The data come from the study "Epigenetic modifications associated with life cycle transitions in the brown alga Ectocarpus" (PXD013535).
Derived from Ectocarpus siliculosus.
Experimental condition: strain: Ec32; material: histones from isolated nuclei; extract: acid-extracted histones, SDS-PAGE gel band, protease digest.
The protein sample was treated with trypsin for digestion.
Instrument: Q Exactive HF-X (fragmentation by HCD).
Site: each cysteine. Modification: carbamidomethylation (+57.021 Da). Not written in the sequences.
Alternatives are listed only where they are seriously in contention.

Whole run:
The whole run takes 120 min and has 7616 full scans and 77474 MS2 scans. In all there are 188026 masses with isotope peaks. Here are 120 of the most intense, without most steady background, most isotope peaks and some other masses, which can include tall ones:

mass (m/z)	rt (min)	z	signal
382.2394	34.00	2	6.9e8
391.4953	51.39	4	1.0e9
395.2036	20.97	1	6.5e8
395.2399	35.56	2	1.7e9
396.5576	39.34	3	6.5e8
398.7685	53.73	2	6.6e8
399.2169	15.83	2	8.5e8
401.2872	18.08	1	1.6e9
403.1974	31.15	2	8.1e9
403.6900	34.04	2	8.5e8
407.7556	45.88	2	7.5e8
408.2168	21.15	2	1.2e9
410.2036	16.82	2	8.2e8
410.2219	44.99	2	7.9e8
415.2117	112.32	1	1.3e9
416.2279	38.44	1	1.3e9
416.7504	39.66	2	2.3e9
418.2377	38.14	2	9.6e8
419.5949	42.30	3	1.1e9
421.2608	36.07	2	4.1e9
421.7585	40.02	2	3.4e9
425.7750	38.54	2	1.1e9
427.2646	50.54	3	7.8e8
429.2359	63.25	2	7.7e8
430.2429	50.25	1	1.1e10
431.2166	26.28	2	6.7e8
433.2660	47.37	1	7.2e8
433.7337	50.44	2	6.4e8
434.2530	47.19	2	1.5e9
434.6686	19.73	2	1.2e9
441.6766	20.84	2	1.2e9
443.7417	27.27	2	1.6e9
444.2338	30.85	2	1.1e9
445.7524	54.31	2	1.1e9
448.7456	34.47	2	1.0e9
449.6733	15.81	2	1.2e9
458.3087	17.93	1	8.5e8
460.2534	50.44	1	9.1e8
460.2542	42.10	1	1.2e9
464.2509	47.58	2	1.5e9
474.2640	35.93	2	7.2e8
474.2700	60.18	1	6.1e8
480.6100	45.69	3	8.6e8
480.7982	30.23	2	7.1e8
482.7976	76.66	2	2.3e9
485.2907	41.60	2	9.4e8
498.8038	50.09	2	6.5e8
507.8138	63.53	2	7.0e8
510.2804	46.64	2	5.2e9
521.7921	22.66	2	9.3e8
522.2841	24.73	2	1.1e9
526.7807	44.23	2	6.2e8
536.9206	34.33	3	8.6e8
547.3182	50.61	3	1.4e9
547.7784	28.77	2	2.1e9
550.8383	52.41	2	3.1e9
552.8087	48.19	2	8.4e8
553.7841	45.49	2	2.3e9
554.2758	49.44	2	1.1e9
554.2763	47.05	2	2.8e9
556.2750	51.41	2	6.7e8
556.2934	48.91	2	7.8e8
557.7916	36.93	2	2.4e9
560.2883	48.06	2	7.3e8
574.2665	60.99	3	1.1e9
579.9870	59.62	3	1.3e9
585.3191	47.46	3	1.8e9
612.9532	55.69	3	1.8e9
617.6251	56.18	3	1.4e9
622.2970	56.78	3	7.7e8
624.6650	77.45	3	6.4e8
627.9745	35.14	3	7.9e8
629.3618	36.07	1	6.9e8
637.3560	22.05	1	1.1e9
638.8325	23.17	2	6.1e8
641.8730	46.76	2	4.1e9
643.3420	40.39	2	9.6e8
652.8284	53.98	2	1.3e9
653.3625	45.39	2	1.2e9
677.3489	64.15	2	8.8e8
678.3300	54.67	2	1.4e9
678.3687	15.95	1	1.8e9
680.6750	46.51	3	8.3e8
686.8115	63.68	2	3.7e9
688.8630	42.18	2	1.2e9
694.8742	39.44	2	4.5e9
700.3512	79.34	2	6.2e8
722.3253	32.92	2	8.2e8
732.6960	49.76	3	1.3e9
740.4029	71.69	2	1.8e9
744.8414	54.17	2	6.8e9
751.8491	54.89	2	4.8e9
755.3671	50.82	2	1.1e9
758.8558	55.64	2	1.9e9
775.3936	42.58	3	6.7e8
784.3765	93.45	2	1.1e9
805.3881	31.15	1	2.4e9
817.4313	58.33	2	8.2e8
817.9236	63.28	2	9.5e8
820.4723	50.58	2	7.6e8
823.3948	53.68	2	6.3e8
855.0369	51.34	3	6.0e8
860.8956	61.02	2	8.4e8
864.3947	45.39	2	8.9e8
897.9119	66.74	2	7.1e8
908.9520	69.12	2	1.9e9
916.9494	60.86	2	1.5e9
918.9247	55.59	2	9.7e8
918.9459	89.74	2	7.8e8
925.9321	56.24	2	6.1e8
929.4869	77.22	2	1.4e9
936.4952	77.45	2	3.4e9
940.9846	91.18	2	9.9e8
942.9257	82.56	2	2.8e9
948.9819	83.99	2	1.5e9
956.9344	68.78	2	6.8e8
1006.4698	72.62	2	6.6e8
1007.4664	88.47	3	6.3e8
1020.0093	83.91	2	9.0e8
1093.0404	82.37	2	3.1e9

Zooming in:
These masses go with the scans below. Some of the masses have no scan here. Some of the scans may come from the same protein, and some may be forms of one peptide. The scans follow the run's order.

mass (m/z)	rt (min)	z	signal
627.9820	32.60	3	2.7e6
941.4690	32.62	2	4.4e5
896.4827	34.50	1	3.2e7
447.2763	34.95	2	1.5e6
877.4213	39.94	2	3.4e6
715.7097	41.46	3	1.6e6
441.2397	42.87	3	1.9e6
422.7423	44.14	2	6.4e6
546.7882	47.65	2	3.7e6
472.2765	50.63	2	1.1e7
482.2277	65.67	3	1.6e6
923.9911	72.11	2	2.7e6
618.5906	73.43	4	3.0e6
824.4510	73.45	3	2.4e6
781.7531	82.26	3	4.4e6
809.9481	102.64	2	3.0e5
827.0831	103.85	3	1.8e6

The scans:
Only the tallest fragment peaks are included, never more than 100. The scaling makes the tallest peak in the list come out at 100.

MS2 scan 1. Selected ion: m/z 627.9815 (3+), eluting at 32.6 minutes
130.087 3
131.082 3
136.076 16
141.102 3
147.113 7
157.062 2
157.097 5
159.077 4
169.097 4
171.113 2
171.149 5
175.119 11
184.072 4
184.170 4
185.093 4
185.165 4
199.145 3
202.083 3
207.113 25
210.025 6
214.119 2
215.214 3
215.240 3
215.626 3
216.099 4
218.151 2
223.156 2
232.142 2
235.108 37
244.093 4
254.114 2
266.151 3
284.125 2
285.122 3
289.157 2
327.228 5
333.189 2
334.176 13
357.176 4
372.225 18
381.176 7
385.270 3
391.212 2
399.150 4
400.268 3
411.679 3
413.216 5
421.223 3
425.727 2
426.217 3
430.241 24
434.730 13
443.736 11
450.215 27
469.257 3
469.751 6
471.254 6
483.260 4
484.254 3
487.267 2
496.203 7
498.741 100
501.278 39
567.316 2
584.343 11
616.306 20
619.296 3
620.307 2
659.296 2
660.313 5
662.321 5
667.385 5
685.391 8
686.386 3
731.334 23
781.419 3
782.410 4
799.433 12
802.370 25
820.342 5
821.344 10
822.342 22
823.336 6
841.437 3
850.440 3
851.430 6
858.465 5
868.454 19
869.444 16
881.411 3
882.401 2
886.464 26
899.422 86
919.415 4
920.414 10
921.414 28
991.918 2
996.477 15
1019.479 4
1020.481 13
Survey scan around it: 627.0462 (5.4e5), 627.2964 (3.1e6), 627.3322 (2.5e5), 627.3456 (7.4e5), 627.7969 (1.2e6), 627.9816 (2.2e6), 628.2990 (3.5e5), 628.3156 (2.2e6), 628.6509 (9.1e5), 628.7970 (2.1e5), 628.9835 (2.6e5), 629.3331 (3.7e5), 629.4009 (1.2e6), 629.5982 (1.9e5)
Annotated peaks: 131.08 = internal SA-CO, 141.10 = internal PA-CO, 157.10 = internal SP-CO, 159.08 = internal SA, 169.10 = internal PA, 175.12 = y(1)+, 184.07 = internal NS-H2O, 185.09 = internal SP, 202.08 = internal NS, 207.11 = y(4)-NH3++, 214.12 = internal VN, 215.63 = y(4)++, 216.10 = internal TN, 244.09 = internal NE, 266.15 = internal PPA, 284.13 = internal PAD, 333.19 = y(3)+, 357.18 = internal NEL, 381.18 = internal PPAD, 391.21 = b(7)-H2O++, 399.15 = internal PADD, 413.22 = y(4)-NH3+, 430.24 = y(4)+, 434.73 = b(8)-H2O++, 443.74 = b(8)++, 450.22 = y(9)++, 471.25 = b(4)+, 484.25 = y(5)-NH3+, 496.20 = internal PPADD, 498.74 = y(10)++, 501.28 = y(5)+, 567.32 = b(5)-NH3+, 584.34 = b(5)+, 616.31 = y(6)+, 667.39 = b(6)-H2O+, 685.39 = b(6)+, 731.33 = y(7)+, 781.42 = b(7)-H2O+, 782.41 = b(7)-NH3+, 799.43 = b(7)+, 802.37 = y(8)+, 858.47 = a(8)+, 868.45 = b(8)-H2O+, 869.44 = b(8)-NH3+, 881.41 = y(9)-H2O+, 882.40 = y(9)-NH3+, 886.46 = b(8)+, 899.42 = y(9)+, 996.48 = y(10)+
ID: KVNELTNSPPADDAPSAR (very high)
Source protein: Pru domain-containing protein (Esi_0214_0017, D7FRG2)

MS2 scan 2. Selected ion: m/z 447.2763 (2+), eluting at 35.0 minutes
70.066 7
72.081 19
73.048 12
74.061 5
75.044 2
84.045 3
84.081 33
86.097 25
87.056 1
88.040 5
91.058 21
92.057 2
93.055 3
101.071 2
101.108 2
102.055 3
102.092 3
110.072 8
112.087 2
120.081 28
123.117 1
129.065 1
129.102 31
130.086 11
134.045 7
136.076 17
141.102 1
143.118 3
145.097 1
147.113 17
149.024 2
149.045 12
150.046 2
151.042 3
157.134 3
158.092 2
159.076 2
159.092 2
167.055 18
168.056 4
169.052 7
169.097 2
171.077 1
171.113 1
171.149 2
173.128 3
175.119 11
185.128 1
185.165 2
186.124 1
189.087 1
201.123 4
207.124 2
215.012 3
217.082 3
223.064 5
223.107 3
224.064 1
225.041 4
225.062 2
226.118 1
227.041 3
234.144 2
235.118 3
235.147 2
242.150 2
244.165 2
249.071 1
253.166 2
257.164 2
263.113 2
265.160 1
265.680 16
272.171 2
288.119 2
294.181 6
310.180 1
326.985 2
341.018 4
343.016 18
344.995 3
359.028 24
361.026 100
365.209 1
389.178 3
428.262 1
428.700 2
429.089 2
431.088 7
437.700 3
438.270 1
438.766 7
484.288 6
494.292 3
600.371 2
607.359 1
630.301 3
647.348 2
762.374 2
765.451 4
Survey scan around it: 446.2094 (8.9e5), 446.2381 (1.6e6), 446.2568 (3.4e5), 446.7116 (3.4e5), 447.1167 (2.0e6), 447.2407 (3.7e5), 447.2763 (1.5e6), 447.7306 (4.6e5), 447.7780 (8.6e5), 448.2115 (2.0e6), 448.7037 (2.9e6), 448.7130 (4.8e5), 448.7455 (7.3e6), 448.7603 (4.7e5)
Annotated peaks: 74.06 = Imm-T, 84.08 = Imm-K-NH3, 86.10 = Imm-L/I, 101.11 = a(1)+, 120.08 = Imm-F, 129.10 = y(1)-H2O+, 130.09 = y(1)-NH3+, 147.11 = y(1)+, 169.10 = b(2)-NH3+, 186.12 = b(2)+, 294.18 = y(2)+, 438.27 = p-H2O++, 438.77 = p-NH3++, 600.37 = b(6)+, 765.45 = y(7)+
ID: KGTISLFK (moderate)
Source protein: Pru domain-containing protein (Esi_0214_0017, D7FRG2), if the peptide is right

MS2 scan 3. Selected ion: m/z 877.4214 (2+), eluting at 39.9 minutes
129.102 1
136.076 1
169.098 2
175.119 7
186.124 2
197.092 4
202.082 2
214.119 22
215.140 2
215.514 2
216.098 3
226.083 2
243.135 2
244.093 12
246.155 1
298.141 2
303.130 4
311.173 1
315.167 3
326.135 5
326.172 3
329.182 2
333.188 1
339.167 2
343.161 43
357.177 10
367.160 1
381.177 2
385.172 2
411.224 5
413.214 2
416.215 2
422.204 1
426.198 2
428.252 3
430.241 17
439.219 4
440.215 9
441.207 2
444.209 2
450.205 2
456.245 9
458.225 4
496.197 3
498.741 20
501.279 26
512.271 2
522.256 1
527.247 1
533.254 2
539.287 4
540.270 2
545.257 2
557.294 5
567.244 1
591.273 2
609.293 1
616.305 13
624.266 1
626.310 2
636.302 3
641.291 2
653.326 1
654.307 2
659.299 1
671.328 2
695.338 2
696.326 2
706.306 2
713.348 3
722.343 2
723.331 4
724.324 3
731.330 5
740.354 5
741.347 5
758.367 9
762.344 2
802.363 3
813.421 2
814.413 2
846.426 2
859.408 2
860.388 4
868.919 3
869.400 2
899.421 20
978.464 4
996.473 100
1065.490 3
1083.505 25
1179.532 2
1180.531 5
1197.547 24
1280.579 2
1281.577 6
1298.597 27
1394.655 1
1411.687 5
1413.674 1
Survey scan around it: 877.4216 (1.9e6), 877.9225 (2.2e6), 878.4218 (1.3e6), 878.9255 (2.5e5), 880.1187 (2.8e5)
Relative to scan 1, this peptide measures about 128.09 Da lighter. Shared peaks include that scan's y(4)+, y(5)+, y(6)+, y(7)+, y(8)+, y(9)+, y(10)+ and y(10)++. Moved by the same mass: that scan's b(4)+ to 343.16 (b(3)+ here), b(5)+ to 456.25 (b(4)+ here), b(6)+ to 557.29 (b(5)+ here), b(8)+ to 758.37 (b(7)+ here).
Annotated peaks: 169.10 = internal PA, 175.12 = y(1)+, 186.12 = a(2)+, 197.09 = b(2)-NH3+, 202.08 = internal NS, 214.12 = b(2)+, 215.14 = internal LT, 216.10 = internal TN, 226.08 = internal NE-H2O, 243.14 = internal EL, 244.09 = internal NE, 246.16 = y(2)+, 303.13 = internal TNS, 311.17 = internal LTN-H2O, 315.17 = a(3)+, 326.14 = b(3)-NH3+, 329.18 = internal LTN, 333.19 = y(3)+, 339.17 = internal NEL-H2O, 343.16 = b(3)+, 357.18 = internal NEL, 381.18 = internal PPAD, 413.21 = y(4)-NH3+, 416.22 = internal LTNS, 428.25 = a(4)+, 430.24 = y(4)+, 439.22 = b(4)-NH3+, 441.21 = y(9)-H2O++, 456.25 = b(4)+, 458.23 = internal NELT, 498.74 = y(10)++, 501.28 = y(5)+, 533.25 = y(11)-H2O++, 539.29 = b(5)-H2O+, 540.27 = b(5)-NH3+, 557.29 = b(5)+, 567.24 = internal PPADDA, 616.31 = y(6)+, 641.29 = y(13)-NH3++, 653.33 = b(6)-H2O+, 654.31 = b(6)-NH3+, 731.33 = y(7)+, 740.35 = b(7)-H2O+, 741.35 = b(7)-NH3+, 758.37 = b(7)+, 802.36 = y(8)+, 899.42 = y(9)+, 978.46 = y(10)-H2O+, 996.47 = y(10)+, 1065.49 = y(11)-H2O+, 1083.51 = y(11)+, 1179.53 = y(12)-H2O+, 1180.53 = y(12)-NH3+, 1197.55 = y(12)+, 1280.58 = y(13)-H2O+, 1281.58 = y(13)-NH3+, 1298.60 = y(13)+, 1394.66 = y(14)-NH3+, 1411.69 = y(14)+
ID: VNELTNSPPADDAPSAR (very high)
Source protein: Pru domain-containing protein (Esi_0214_0017, D7FRG2)

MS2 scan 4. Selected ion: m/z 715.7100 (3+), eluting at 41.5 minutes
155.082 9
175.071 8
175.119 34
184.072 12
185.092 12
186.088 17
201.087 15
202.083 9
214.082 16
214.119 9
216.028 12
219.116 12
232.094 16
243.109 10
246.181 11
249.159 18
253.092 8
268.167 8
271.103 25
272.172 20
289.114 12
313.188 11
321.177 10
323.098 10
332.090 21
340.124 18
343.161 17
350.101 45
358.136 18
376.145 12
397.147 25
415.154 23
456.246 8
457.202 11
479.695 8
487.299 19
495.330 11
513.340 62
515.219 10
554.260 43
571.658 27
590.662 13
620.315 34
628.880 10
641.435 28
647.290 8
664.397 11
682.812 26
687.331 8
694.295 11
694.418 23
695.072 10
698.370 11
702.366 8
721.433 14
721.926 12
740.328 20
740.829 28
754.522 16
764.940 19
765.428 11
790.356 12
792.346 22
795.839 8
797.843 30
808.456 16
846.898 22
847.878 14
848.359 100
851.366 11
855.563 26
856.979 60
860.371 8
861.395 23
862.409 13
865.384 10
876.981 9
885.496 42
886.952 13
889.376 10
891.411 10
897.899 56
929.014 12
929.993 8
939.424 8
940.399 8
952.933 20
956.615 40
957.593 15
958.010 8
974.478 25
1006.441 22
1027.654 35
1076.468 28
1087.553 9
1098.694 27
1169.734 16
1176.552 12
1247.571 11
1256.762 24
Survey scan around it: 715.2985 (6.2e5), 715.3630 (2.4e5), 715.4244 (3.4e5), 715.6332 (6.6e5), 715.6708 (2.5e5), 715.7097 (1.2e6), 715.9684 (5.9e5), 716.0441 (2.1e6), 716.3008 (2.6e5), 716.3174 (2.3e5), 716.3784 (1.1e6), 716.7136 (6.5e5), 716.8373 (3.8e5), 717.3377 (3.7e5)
Annotated peaks: 184.07 = internal GSG-H2O, 202.08 = internal GSG, 214.08 = b(3)-H2O+, 214.12 = internal AAA, 232.09 = b(3)+, 246.18 = y(2)+, 268.17 = internal PGL, 271.10 = b(4)-H2O+, 289.11 = b(4)+, 358.14 = b(5)-H2O+, 376.15 = b(5)+, 415.15 = b(6)-H2O+, 457.20 = internal PSSNA, 513.34 = y(5)+, 628.88 = y(13)++, 641.44 = y(6)+, 664.40 = y(14)++, 721.43 = y(15)++, 754.52 = y(7)+, 764.94 = y(16)++, 808.46 = y(17)++, 855.56 = y(8)+, 856.98 = y(18)++, 876.98 = y(19)-NH3++, 885.50 = y(19)++, 889.38 = b(11)+, 929.01 = y(20)++, 956.62 = y(9)+, 1027.65 = y(10)+, 1098.69 = y(11)+, 1169.73 = y(12)+, 1256.76 = y(13)+
ID: SGSGSGPSSNASAAATTIKPGLVK (very high)
Source protein: Uncharacterized protein (Esi_0110_0042, D7FHR2)

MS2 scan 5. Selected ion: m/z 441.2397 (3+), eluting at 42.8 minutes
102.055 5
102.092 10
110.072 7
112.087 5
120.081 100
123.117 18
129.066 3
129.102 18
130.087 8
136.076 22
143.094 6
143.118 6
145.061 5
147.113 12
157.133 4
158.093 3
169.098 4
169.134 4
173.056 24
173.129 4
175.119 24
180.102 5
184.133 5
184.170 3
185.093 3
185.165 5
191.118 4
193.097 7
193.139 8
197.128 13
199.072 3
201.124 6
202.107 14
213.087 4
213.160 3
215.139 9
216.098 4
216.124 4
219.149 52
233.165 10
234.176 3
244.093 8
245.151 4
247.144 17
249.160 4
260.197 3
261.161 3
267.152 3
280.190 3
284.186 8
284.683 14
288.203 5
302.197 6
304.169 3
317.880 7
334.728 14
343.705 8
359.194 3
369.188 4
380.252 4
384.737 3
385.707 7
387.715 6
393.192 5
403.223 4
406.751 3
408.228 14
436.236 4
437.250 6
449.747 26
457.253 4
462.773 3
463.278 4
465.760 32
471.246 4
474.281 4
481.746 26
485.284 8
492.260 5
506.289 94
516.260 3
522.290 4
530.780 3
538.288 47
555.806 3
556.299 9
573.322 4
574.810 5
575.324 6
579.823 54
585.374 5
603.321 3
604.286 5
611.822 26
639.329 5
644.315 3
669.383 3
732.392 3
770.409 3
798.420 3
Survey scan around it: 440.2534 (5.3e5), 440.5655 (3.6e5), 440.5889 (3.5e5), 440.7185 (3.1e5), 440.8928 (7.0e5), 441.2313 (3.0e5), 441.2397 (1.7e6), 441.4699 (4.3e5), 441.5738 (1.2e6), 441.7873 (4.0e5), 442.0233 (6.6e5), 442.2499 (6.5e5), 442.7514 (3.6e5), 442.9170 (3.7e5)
Annotated peaks: 102.06 = Imm-E, 112.09 = Imm-R-NH3, 120.08 = Imm-F, 158.09 = y(1)-NH3+, 175.12 = y(1)+, 219.15 = a(2)+, 247.14 = b(2)+, 343.71 = y(6)++, 359.19 = y(9)+++, 408.23 = y(7)++, 449.75 = y(8)-CH4SO++, 481.75 = y(8)++, 506.29 = y(9)-CH4SO++, 538.29 = y(9)++, 556.30 = y(5)-NH3+, 573.32 = y(5)+, 579.82 = y(10)-CH4SO++, 611.82 = y(10)++, 669.38 = y(6)-NH3+, 798.42 = y(7)-NH3+
ID: VFLM[+15.9949]EIAGNRR (very high)
Source protein: Pru domain-containing protein (Esi_0214_0017, D7FRG2)

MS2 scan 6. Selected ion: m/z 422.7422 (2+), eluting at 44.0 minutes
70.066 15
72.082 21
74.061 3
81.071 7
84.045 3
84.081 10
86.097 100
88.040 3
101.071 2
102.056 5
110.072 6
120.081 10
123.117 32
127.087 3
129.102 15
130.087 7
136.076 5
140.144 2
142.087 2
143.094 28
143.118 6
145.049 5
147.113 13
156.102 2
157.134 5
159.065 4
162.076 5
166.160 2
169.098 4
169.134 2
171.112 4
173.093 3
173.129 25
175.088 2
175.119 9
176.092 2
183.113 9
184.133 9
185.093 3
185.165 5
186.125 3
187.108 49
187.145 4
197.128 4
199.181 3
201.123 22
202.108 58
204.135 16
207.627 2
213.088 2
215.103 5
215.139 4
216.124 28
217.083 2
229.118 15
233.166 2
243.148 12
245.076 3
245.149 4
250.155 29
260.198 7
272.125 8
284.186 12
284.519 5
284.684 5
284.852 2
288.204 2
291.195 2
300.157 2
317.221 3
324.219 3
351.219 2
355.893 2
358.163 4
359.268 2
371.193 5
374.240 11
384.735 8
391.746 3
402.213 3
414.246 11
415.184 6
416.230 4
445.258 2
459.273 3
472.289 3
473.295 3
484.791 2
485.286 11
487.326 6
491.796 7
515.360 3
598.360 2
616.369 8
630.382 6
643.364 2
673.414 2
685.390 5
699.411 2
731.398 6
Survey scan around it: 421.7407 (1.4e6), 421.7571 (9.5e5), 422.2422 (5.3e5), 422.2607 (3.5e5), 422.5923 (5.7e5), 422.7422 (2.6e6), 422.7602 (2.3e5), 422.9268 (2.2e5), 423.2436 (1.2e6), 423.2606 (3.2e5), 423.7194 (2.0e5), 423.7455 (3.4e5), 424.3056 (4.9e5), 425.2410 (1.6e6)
Annotated peaks: 84.05 = Imm-E-H2O, 84.08 = Imm-K-NH3, 86.10 = Imm-L/I, 88.04 = Imm-D, 102.06 = Imm-E, 129.10 = y(1)-H2O+, 130.09 = y(1)-NH3+, 147.11 = y(1)+, 186.13 = y(2)-H2O+, 187.11 = y(2)-NH3+, 201.12 = a(2)+, 204.14 = y(2)+, 229.12 = b(2)+, 300.16 = internal ELG, 317.22 = y(3)+, 358.16 = b(3)+, 374.24 = y(4)+, 415.18 = internal DELG, 487.33 = y(5)+, 598.36 = y(6)-H2O+, 616.37 = y(6)+, 731.40 = y(7)+
ID: LDELGIGK (very high)
Source protein: Acetylornithine deacetylase (Esi_0069_0024, D8LRK6)

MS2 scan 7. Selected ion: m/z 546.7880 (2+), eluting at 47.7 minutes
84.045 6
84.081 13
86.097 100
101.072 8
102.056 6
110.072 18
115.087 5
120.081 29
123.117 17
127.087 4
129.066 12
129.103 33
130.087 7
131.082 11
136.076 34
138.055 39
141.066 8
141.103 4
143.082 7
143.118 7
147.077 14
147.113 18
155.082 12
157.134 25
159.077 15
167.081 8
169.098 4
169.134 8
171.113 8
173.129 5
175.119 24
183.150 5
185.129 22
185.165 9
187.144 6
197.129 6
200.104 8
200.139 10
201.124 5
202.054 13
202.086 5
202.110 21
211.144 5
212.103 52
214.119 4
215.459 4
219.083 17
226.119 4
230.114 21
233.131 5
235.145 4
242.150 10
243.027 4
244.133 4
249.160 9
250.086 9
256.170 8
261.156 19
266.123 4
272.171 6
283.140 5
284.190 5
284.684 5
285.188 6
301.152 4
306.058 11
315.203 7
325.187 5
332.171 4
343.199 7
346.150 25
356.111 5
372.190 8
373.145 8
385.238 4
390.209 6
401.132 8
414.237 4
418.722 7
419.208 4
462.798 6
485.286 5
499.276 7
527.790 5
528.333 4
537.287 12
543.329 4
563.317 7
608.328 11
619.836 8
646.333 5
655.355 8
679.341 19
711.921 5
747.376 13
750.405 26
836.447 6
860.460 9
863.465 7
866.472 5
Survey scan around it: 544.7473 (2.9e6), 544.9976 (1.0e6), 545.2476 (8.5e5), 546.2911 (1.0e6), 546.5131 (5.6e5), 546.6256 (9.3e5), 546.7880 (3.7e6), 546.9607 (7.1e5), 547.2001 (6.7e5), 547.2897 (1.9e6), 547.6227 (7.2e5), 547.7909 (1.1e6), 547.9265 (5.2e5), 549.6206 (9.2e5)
Annotated peaks: 84.05 = Imm-E-H2O, 84.08 = Imm-K-NH3, 86.10 = Imm-L/I, 102.06 = Imm-E, 120.08 = Imm-F, 129.10 = y(1)-H2O+, 130.09 = y(1)-NH3+, 131.08 = a(2)+, 141.07 = b(2)-H2O+, 147.11 = y(1)+, 159.08 = b(2)+, 212.10 = b(3)-H2O+, 214.12 = internal AAA, 230.11 = b(3)+, 261.16 = y(2)+, 315.20 = a(4)+, 325.19 = b(4)-H2O+, 343.20 = b(4)+, 372.19 = y(3)-H2O+, 414.24 = b(5)+, 679.34 = y(6)+, 863.47 = y(8)+
ID: ASALAAAFENK (very high)
Source protein: Uncharacterized protein (Esi_0110_0042, D7FHR2)

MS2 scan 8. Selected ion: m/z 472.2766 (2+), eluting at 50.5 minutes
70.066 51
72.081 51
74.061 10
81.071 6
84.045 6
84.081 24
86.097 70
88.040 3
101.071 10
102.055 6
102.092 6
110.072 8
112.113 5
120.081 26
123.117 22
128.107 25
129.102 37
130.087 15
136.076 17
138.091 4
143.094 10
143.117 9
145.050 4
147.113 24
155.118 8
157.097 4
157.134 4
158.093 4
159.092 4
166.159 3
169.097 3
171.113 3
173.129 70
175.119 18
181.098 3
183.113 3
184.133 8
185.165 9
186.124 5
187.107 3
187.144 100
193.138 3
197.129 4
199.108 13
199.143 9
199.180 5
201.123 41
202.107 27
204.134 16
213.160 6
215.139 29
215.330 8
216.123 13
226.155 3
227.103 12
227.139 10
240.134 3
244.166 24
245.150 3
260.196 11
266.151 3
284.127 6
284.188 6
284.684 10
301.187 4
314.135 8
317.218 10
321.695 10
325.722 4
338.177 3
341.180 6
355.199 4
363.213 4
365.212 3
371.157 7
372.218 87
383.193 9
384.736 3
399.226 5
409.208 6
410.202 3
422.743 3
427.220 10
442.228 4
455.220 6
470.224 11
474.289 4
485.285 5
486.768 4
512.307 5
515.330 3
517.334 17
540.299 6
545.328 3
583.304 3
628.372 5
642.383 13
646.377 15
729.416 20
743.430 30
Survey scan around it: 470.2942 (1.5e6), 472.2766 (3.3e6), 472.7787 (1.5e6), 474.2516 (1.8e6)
Annotated peaks: 70.07 = Imm-P, 72.08 = Imm-V, 74.06 = Imm-T, 84.05 = Imm-E-H2O, 84.08 = Imm-K-NH3, 86.10 = Imm-L/I, 102.06 = Imm-E, 129.10 = y(1)-H2O+, 130.09 = y(1)-NH3+, 143.12 = internal LG-CO, 147.11 = y(1)+, 171.11 = internal LG, 173.13 = a(2)+, 181.10 = internal TP-H2O, 183.11 = b(2)-H2O+, 186.12 = y(2)-H2O+, 187.11 = y(2)-NH3+, 199.11 = internal TP, 201.12 = b(2)+, 204.13 = y(2)+, 227.10 = internal PE, 314.14 = internal PES, 317.22 = y(3)+, 363.21 = y(7)-H2O++, 372.22 = y(7)++, 399.23 = a(4)+, 409.21 = b(4)-H2O+, 422.74 = y(8)++, 427.22 = b(4)+, 517.33 = y(5)+, 540.30 = internal PESLL, 628.37 = y(6)-H2O+, 646.38 = y(6)+, 743.43 = y(7)+
ID: VTPESLLGK (high)
Source protein: Uncharacterized protein (Esi_0110_0042, D7FHR2)

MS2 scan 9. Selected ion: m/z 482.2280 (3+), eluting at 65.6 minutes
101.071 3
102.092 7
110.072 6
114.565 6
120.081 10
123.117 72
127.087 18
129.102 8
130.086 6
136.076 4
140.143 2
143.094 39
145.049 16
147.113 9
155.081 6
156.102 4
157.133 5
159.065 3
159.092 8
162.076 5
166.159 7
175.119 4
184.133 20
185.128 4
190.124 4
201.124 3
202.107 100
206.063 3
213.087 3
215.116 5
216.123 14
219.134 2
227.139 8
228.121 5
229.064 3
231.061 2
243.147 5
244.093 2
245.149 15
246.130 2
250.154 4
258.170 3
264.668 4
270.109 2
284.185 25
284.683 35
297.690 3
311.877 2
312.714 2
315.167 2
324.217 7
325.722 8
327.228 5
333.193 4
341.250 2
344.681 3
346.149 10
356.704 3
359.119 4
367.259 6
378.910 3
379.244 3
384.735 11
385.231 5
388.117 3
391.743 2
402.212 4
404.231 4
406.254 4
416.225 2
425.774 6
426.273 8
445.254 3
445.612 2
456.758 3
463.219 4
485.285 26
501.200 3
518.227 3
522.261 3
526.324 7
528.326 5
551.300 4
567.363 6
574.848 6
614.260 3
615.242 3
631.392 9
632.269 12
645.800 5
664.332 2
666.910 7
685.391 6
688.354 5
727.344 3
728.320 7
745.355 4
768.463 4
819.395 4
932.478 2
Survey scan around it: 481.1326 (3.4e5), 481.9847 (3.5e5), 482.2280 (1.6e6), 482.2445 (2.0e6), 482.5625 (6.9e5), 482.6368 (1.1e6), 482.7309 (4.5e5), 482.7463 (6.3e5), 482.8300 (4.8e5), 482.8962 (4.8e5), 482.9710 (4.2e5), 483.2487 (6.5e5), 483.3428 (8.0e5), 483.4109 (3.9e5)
Annotated peaks: 101.07 = Imm-Q, 110.07 = Imm-H, 120.08 = Imm-F, 127.09 = a(2)+, 129.10 = y(1)-H2O+, 130.09 = y(1)-NH3+, 147.11 = y(1)+, 155.08 = b(2)+, 159.09 = Imm-W, 270.11 = b(3)+, 333.19 = y(2)+, 344.68 = y(5)++, 404.23 = y(3)+, 463.22 = y(11)+++, 522.26 = y(8)-NH3++, 551.30 = y(4)+, 645.80 = y(10)++, 688.35 = y(5)+, 819.40 = y(6)+, 932.48 = y(7)+
ID: GPDDQLMHFAWK (high)
Source protein: Pru domain-containing protein (Esi_0214_0017, D7FRG2)

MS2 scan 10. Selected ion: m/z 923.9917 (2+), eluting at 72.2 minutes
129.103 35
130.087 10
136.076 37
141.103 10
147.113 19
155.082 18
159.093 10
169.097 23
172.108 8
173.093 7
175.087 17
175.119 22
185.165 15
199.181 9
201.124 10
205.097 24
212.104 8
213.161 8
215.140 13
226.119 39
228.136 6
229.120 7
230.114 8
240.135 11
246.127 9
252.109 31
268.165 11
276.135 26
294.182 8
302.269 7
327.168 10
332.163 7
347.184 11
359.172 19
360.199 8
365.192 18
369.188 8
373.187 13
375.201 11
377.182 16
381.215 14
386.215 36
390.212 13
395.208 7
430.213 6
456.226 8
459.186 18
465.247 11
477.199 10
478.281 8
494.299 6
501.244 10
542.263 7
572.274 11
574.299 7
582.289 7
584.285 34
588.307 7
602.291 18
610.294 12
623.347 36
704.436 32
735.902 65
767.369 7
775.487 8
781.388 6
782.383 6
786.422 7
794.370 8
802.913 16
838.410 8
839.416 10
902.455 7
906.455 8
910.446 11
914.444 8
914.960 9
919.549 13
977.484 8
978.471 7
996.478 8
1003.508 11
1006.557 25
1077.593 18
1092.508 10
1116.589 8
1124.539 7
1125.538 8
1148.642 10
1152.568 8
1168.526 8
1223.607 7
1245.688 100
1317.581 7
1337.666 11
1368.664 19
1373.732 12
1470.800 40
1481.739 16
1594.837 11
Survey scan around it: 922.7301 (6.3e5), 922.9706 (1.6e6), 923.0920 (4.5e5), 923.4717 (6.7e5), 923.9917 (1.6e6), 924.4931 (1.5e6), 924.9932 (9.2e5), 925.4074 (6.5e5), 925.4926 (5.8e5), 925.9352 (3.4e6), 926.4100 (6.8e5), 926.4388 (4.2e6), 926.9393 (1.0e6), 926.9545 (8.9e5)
Annotated peaks: 129.10 = y(1)-H2O+, 130.09 = y(1)-NH3+, 147.11 = y(1)+, 205.10 = b(2)+, 212.10 = internal GAT-H2O, 226.12 = internal PGA, 230.11 = internal GAT, 240.14 = internal APA, 276.14 = b(3)+, 294.18 = y(2)+, 327.17 = internal GATP, 359.17 = b(4)-H2O+, 377.18 = b(4)+, 381.22 = y(3)+, 456.23 = b(5)-H2O+, 465.25 = internal PGAPAA, 494.30 = y(4)+, 574.30 = a(7)+, 584.29 = b(7)-H2O+, 602.29 = b(7)+, 623.35 = y(13)++, 704.44 = y(6)+, 735.90 = y(16)++, 786.42 = y(17)++, 910.45 = b(11)-H2O+, 1006.56 = y(10)+, 1077.59 = y(11)+, 1125.54 = b(14)-H2O+, 1148.64 = y(12)+, 1245.69 = y(13)+, 1373.73 = y(15)+, 1470.80 = y(16)+
ID: FGATPGAPAASGSAPLLSFK (very high)
Source protein: Pru domain-containing protein (Esi_0214_0017, D7FRG2)

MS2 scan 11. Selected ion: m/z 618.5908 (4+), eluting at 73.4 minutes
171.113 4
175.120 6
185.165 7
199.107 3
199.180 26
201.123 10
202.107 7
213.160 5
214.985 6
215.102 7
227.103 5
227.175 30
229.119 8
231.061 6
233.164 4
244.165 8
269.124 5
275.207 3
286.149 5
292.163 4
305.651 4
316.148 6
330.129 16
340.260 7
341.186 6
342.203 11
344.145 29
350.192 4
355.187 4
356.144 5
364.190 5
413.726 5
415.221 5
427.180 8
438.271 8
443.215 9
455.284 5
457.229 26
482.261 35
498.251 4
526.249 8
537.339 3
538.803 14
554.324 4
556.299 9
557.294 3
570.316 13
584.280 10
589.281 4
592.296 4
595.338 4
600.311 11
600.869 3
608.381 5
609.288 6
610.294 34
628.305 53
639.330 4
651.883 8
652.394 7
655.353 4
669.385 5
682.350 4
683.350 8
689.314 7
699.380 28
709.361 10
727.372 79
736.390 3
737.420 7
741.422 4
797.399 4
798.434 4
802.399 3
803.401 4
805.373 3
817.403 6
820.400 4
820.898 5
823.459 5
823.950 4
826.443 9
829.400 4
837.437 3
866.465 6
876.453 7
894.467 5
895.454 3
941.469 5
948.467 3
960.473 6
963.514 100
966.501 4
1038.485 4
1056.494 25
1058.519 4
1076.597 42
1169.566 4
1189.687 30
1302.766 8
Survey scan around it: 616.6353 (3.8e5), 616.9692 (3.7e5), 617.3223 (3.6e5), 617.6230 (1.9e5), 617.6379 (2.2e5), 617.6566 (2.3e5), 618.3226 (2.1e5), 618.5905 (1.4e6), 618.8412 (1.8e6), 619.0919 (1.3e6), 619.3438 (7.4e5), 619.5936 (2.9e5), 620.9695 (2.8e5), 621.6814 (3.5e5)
Annotated peaks: 171.11 = internal AV, 199.11 = internal PE-CO, 199.18 = internal II-CO, 201.12 = internal TV, 215.10 = internal VD, 227.10 = internal PE, 227.18 = internal II, 229.12 = internal DI, 231.06 = internal DD, 269.12 = b(2)-NH3+, 275.21 = y(2)+, 286.15 = b(2)+, 292.16 = internal YK, 305.65 = b(6)-H2O++, 330.13 = internal VDD, 340.26 = internal III, 342.20 = internal DII, 344.15 = internal DDI, 355.19 = b(7)-H2O++, 356.14 = internal PEE, 364.19 = b(7)++, 413.73 = b(8)++, 415.22 = internal TVVD, 427.18 = internal PEEA, 438.27 = y(3)+, 443.22 = internal VDDI, 455.28 = internal DIII, 457.23 = internal DDII, 482.26 = y(8)++, 526.25 = internal PEEAV, 537.34 = y(4)+, 538.80 = y(9)++, 595.34 = y(10)++, 600.31 = a(6)+, 608.38 = y(5)+, 610.29 = b(6)-H2O+, 628.31 = b(6)+, 651.88 = y(11)++, 689.31 = internal PEEAVY, 699.38 = a(7)+, 709.36 = b(7)-H2O+, 727.37 = b(7)+, 737.42 = y(6)+, 823.46 = y(14)++, 826.44 = b(8)+, 866.47 = y(7)+, 941.47 = b(9)+, 963.51 = y(8)+, 1038.49 = b(10)-H2O+, 1056.49 = b(10)+, 1076.60 = y(9)+, 1189.69 = y(10)+, 1302.77 = y(11)+
ID: ERPSGTVVDDIIILPEEAVYKK (very high)
Source protein: Pru domain-containing protein (Esi_0214_0017, D7FRG2)

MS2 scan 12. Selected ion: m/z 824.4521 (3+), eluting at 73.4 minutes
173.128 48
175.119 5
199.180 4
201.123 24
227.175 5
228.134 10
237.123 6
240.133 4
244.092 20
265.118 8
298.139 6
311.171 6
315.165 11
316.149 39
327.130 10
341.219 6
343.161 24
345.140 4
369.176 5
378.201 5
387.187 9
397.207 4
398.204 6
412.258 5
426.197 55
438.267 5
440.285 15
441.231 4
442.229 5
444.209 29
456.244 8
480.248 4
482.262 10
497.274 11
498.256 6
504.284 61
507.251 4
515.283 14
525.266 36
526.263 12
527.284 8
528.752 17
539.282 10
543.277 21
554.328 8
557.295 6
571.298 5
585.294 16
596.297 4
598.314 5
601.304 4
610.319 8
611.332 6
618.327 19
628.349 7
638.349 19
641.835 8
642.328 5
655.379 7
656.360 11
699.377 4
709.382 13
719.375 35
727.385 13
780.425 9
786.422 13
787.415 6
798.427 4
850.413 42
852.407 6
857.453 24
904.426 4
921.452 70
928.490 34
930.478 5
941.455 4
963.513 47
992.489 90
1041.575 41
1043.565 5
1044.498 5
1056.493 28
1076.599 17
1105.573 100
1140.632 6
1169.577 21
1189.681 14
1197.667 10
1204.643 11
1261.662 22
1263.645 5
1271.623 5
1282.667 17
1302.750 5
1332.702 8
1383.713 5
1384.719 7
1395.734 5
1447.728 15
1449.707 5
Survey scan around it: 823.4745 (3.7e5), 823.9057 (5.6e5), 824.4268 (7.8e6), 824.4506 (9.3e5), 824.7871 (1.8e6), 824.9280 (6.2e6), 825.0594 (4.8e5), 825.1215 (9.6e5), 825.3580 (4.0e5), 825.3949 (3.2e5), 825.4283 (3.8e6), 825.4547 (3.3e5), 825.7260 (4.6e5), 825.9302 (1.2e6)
Same neutral mass as scan 11, at another charge and at about the same time. Shared peaks include that scan's b(9)+, b(10)+, y(3)+, y(8)+, y(8)++, y(9)+, y(10)+ and y(11)+.
Annotated peaks: 438.27 = y(3)+, 482.26 = y(8)++, 528.75 = b(10)++, 585.29 = b(11)++, 641.84 = b(12)++, 941.46 = b(9)+, 963.51 = y(8)+, 1056.49 = b(10)+, 1076.60 = y(9)+, 1169.58 = b(11)+, 1189.68 = y(10)+, 1282.67 = b(12)+, 1302.75 = y(11)+, 1395.73 = b(13)+
ID: ERPSGTVVDDIIILPEEAVYKK (high)
Source protein: Pru domain-containing protein (Esi_0214_0017, D7FRG2)
Likely also present: TVDAGVLAAMTNPM[+15.9949]LK, charge 2, m/z 824.43; its peaks: 201.12 = b(2)+, 316.15 = b(3)+, 387.19 = b(4)+, 444.21 = b(5)+, 504.28 = y(4)+, 543.28 = b(6)+, 618.33 = y(5)+, 656.36 = b(7)+, 719.38 = y(6)+, 850.41 = y(7)+, 921.45 = y(8)+, 992.49 = y(9)+, 1105.57 = y(10)+, 1204.64 = y(11)+, 1261.66 = y(12)+, 1332.70 = y(13)+, 1447.73 = y(14)+

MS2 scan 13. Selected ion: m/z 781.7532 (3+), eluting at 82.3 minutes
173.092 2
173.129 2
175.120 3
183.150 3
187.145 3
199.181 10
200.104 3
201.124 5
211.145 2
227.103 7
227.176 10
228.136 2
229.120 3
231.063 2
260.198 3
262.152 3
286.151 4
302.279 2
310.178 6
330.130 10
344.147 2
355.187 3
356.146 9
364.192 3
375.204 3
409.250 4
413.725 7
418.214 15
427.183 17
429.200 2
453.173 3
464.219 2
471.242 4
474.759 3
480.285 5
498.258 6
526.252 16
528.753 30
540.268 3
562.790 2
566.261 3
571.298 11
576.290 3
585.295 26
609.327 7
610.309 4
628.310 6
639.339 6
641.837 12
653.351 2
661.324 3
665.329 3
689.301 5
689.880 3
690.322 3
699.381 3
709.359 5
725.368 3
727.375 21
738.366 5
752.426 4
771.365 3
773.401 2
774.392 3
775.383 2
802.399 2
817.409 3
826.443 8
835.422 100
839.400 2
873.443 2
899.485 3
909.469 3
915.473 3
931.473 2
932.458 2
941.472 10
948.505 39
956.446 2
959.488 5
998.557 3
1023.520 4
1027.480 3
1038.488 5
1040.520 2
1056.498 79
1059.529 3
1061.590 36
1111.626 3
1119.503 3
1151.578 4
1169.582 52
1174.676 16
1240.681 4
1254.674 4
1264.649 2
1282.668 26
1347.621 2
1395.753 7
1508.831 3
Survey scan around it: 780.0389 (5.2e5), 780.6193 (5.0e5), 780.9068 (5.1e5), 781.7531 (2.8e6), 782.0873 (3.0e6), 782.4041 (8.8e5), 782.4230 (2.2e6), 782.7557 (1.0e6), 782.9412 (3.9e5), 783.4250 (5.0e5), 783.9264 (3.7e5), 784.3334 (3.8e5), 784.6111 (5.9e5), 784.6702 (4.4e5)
Relative to scan 11, the neutral mass is about 128.10 Da lighter. The peaks in common include that scan's b(2)+, b(6)+, b(7)+, b(7)++, b(8)+, b(8)++, b(9)+ and b(10)+. Moved by the same mass: scan 11's y(3)+ to 310.18 (y(2)+ here), y(4)+ to 409.25 (y(3)+ here), y(5)+ to 480.29 (y(4)+ here), y(6)+ to 609.33 (y(5)+ here), y(7)+ to 738.37 (y(6)+ here).
Annotated peaks: 173.13 = internal TV-CO, 183.15 = internal LP-CO, 199.18 = internal II-CO, 201.12 = internal TV, 211.15 = internal LP, 227.10 = internal PE, 227.18 = internal II, 229.12 = internal DI, 231.06 = internal DD, 286.15 = b(2)+, 310.18 = y(2)+, 330.13 = internal VDD, 344.15 = internal DDI, 355.19 = b(7)-H2O++, 356.15 = internal PEE, 364.19 = b(7)++, 409.25 = y(3)+, 413.73 = b(8)++, 418.21 = y(7)++, 427.18 = internal PEEA, 429.20 = internal VVDD, 471.24 = b(9)++, 474.76 = y(8)++, 480.29 = y(4)+, 526.25 = internal PEEAV, 528.75 = b(10)++, 576.29 = b(11)-H2O++, 585.30 = b(11)++, 609.33 = y(5)+, 628.31 = b(6)+, 641.84 = b(12)++, 699.38 = a(7)+, 709.36 = b(7)-H2O+, 727.38 = b(7)+, 738.37 = y(6)+, 817.41 = y(7)-H2O+, 826.44 = b(8)+, 835.42 = y(7)+, 931.47 = y(8)-NH3+, 941.47 = b(9)+, 948.51 = y(8)+, 959.49 = b(18)-NH3++, 1038.49 = b(10)-H2O+, 1056.50 = b(10)+, 1061.59 = y(9)+, 1151.58 = b(11)-H2O+, 1169.58 = b(11)+, 1174.68 = y(10)+, 1254.67 = a(12)+, 1264.65 = b(12)-H2O+, 1282.67 = b(12)+, 1395.75 = b(13)+, 1508.83 = b(14)+
ID: ERPSGTVVDDIIILPEEAVYK (very high)
Source protein: Pru domain-containing protein (Esi_0214_0017, D7FRG2)

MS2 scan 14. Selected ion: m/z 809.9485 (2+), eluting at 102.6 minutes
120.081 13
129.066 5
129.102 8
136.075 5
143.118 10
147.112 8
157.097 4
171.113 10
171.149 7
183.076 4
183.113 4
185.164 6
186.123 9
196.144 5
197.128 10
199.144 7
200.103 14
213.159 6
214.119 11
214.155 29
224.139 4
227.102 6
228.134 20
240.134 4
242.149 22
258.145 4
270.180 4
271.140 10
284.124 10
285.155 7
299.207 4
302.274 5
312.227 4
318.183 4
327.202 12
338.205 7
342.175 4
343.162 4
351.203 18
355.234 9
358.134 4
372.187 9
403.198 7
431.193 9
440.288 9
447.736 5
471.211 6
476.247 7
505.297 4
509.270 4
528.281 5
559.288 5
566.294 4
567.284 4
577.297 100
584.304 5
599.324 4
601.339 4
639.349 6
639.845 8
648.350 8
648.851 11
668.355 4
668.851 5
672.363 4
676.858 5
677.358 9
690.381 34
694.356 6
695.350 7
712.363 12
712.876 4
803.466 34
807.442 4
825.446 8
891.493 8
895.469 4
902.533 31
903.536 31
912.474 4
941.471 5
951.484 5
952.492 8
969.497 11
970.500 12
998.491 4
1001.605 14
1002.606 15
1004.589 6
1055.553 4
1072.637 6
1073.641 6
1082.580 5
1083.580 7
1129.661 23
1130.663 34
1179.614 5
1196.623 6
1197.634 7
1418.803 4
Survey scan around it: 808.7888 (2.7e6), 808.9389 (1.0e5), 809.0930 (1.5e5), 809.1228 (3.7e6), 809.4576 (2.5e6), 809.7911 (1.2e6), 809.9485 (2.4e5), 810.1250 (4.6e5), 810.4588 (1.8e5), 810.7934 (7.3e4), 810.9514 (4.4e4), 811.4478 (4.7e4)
Annotated peaks: 129.10 = y(1)-H2O+, 147.11 = y(1)+, 183.08 = b(2)-NH3+, 200.10 = b(2)+, 271.14 = b(3)+, 372.19 = b(4)+, 505.30 = y(5)+, 891.49 = y(8)+
ID: AQATELISWLLSSAK with an M+1 precursor (moderate)
Source protein: Uncharacterized protein (Esi_0110_0042, D7FHR2), if the peptide is right

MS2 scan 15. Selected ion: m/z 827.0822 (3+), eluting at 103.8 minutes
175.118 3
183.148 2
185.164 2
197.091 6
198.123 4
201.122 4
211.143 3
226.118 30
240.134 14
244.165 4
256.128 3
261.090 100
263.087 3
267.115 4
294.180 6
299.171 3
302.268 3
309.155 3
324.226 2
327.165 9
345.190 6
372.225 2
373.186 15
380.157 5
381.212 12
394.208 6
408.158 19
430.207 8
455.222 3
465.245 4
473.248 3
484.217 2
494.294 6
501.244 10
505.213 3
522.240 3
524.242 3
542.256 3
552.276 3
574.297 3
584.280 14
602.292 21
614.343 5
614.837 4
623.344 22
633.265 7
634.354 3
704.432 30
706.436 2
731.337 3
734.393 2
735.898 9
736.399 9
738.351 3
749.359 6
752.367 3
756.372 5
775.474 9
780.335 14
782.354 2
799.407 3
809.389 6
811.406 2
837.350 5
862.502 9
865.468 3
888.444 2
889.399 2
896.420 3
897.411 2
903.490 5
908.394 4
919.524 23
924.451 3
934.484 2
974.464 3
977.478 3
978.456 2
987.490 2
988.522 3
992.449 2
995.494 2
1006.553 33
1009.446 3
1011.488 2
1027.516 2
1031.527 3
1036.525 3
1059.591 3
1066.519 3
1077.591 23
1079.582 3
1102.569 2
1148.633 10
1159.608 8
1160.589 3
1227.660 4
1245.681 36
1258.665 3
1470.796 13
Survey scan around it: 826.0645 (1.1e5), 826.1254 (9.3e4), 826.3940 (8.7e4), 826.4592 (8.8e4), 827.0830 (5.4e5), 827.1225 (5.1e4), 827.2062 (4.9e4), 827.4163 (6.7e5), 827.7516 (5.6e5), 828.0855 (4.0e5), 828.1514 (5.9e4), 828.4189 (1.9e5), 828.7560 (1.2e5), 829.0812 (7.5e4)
Against scan 10, the neutral mass is about 632.26 Da heavier. Shared peaks include scan 10's y(6)+, y(10)+, y(11)+, y(12)+, y(13)+, y(13)++, y(16)+ and y(16)++. Shifted by that mass: scan 10's b(2)+ to 837.35 (b(7)+ here), b(3)+ to 908.39 (b(8)+ here), b(4)+ to 1009.45 (b(9)+ here).
Annotated peaks: 183.15 = internal PL-CO, 197.09 = b(2)-CH4SO+, 198.12 = internal PQ-CO, 201.12 = internal LS, 211.14 = internal PL, 226.12 = internal PQ, 240.13 = internal APA, 256.13 = internal TPG, 261.09 = b(2)+, 294.18 = y(2)+, 324.23 = internal PLL, 327.17 = internal GATP, 373.19 = internal FPQ, 381.21 = y(3)+, 394.21 = internal PGAPA, 408.16 = b(3)+, 430.21 = internal PQFG, 465.25 = internal PGAPAA, 494.29 = y(4)+, 501.24 = internal PQFGA, 505.21 = b(4)+, 602.29 = internal PQFGAT, 614.34 = y(13)-H2O++, 614.84 = y(13)-NH3++, 623.34 = y(13)++, 633.27 = b(5)+, 704.43 = y(6)+, 735.90 = y(16)++, 736.40 = y(16)++ isotope, 775.47 = y(7)+, 780.34 = b(6)+, 837.35 = b(7)+, 862.50 = y(8)+, 908.39 = b(8)+, 919.52 = y(9)+, 1006.55 = y(10)+, 1009.45 = b(9)+, 1059.59 = y(11)-H2O+, 1077.59 = y(11)+, 1148.63 = y(12)+, 1227.66 = y(13)-H2O+, 1245.68 = y(13)+, 1470.80 = y(16)+
ID: [+42.0106]-AM[+15.9949]FPQFGATPGAPAASGSAPLLSFK (very high)
Source protein: Pru domain-containing protein (Esi_0214_0017, D7FRG2)

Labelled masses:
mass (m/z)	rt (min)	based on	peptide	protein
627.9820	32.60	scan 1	KVNELTNSPPADDAPSAR	Pru domain-containing protein (D7FRG2)
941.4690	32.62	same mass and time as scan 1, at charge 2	KVNELTNSPPADDAPSAR	Pru domain-containing protein (D7FRG2)
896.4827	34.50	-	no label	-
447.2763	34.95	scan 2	KGTISLFK (uncertain)	Pru domain-containing protein (D7FRG2), if the peptide is right
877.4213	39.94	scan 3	VNELTNSPPADDAPSAR	Pru domain-containing protein (D7FRG2)
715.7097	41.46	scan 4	SGSGSGPSSNASAAATTIKPGLVK	Uncharacterized protein (D7FHR2)
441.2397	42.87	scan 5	VFLM[+15.9949]EIAGNRR	Pru domain-containing protein (D7FRG2)
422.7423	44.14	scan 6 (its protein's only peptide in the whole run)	LDELGIGK	Acetylornithine deacetylase (D8LRK6) (rests on one peptide)
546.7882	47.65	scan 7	ASALAAAFENK	Uncharacterized protein (D7FHR2)
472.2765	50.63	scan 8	VTPESLLGK	Uncharacterized protein (D7FHR2)
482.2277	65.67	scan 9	GPDDQLMHFAWK	Pru domain-containing protein (D7FRG2)
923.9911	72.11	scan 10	FGATPGAPAASGSAPLLSFK	Pru domain-containing protein (D7FRG2)
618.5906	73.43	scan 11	ERPSGTVVDDIIILPEEAVYKK	Pru domain-containing protein (D7FRG2)
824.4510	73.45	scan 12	ERPSGTVVDDIIILPEEAVYKK	Pru domain-containing protein (D7FRG2)
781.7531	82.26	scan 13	ERPSGTVVDDIIILPEEAVYK	Pru domain-containing protein (D7FRG2)
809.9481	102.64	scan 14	AQATELISWLLSSAK with an M+1 precursor (uncertain)	Uncharacterized protein (D7FHR2), if the peptide is right
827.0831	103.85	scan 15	[+42.0106]-AM[+15.9949]FPQFGATPGAPAASGSAPLLSFK	Pru domain-containing protein (D7FRG2)

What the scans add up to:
- Scans 1, 3, 5, 9, 10, 11, 12, 13 and 15: 8 peptides of Pru domain-containing protein (Esi_0214_0017, D7FRG2). These scans cover residues 2-26, 56-89, 99-109 and 128-145 of its 244 residues. Scan 2 may belong here too.
- Scans 4, 7 and 8: 3 peptides of Uncharacterized protein (Esi_0110_0042, D7FHR2). These scans cover residues 321-344, 426-436 and 510-518 of its 641 residues. Scan 14 may belong here too.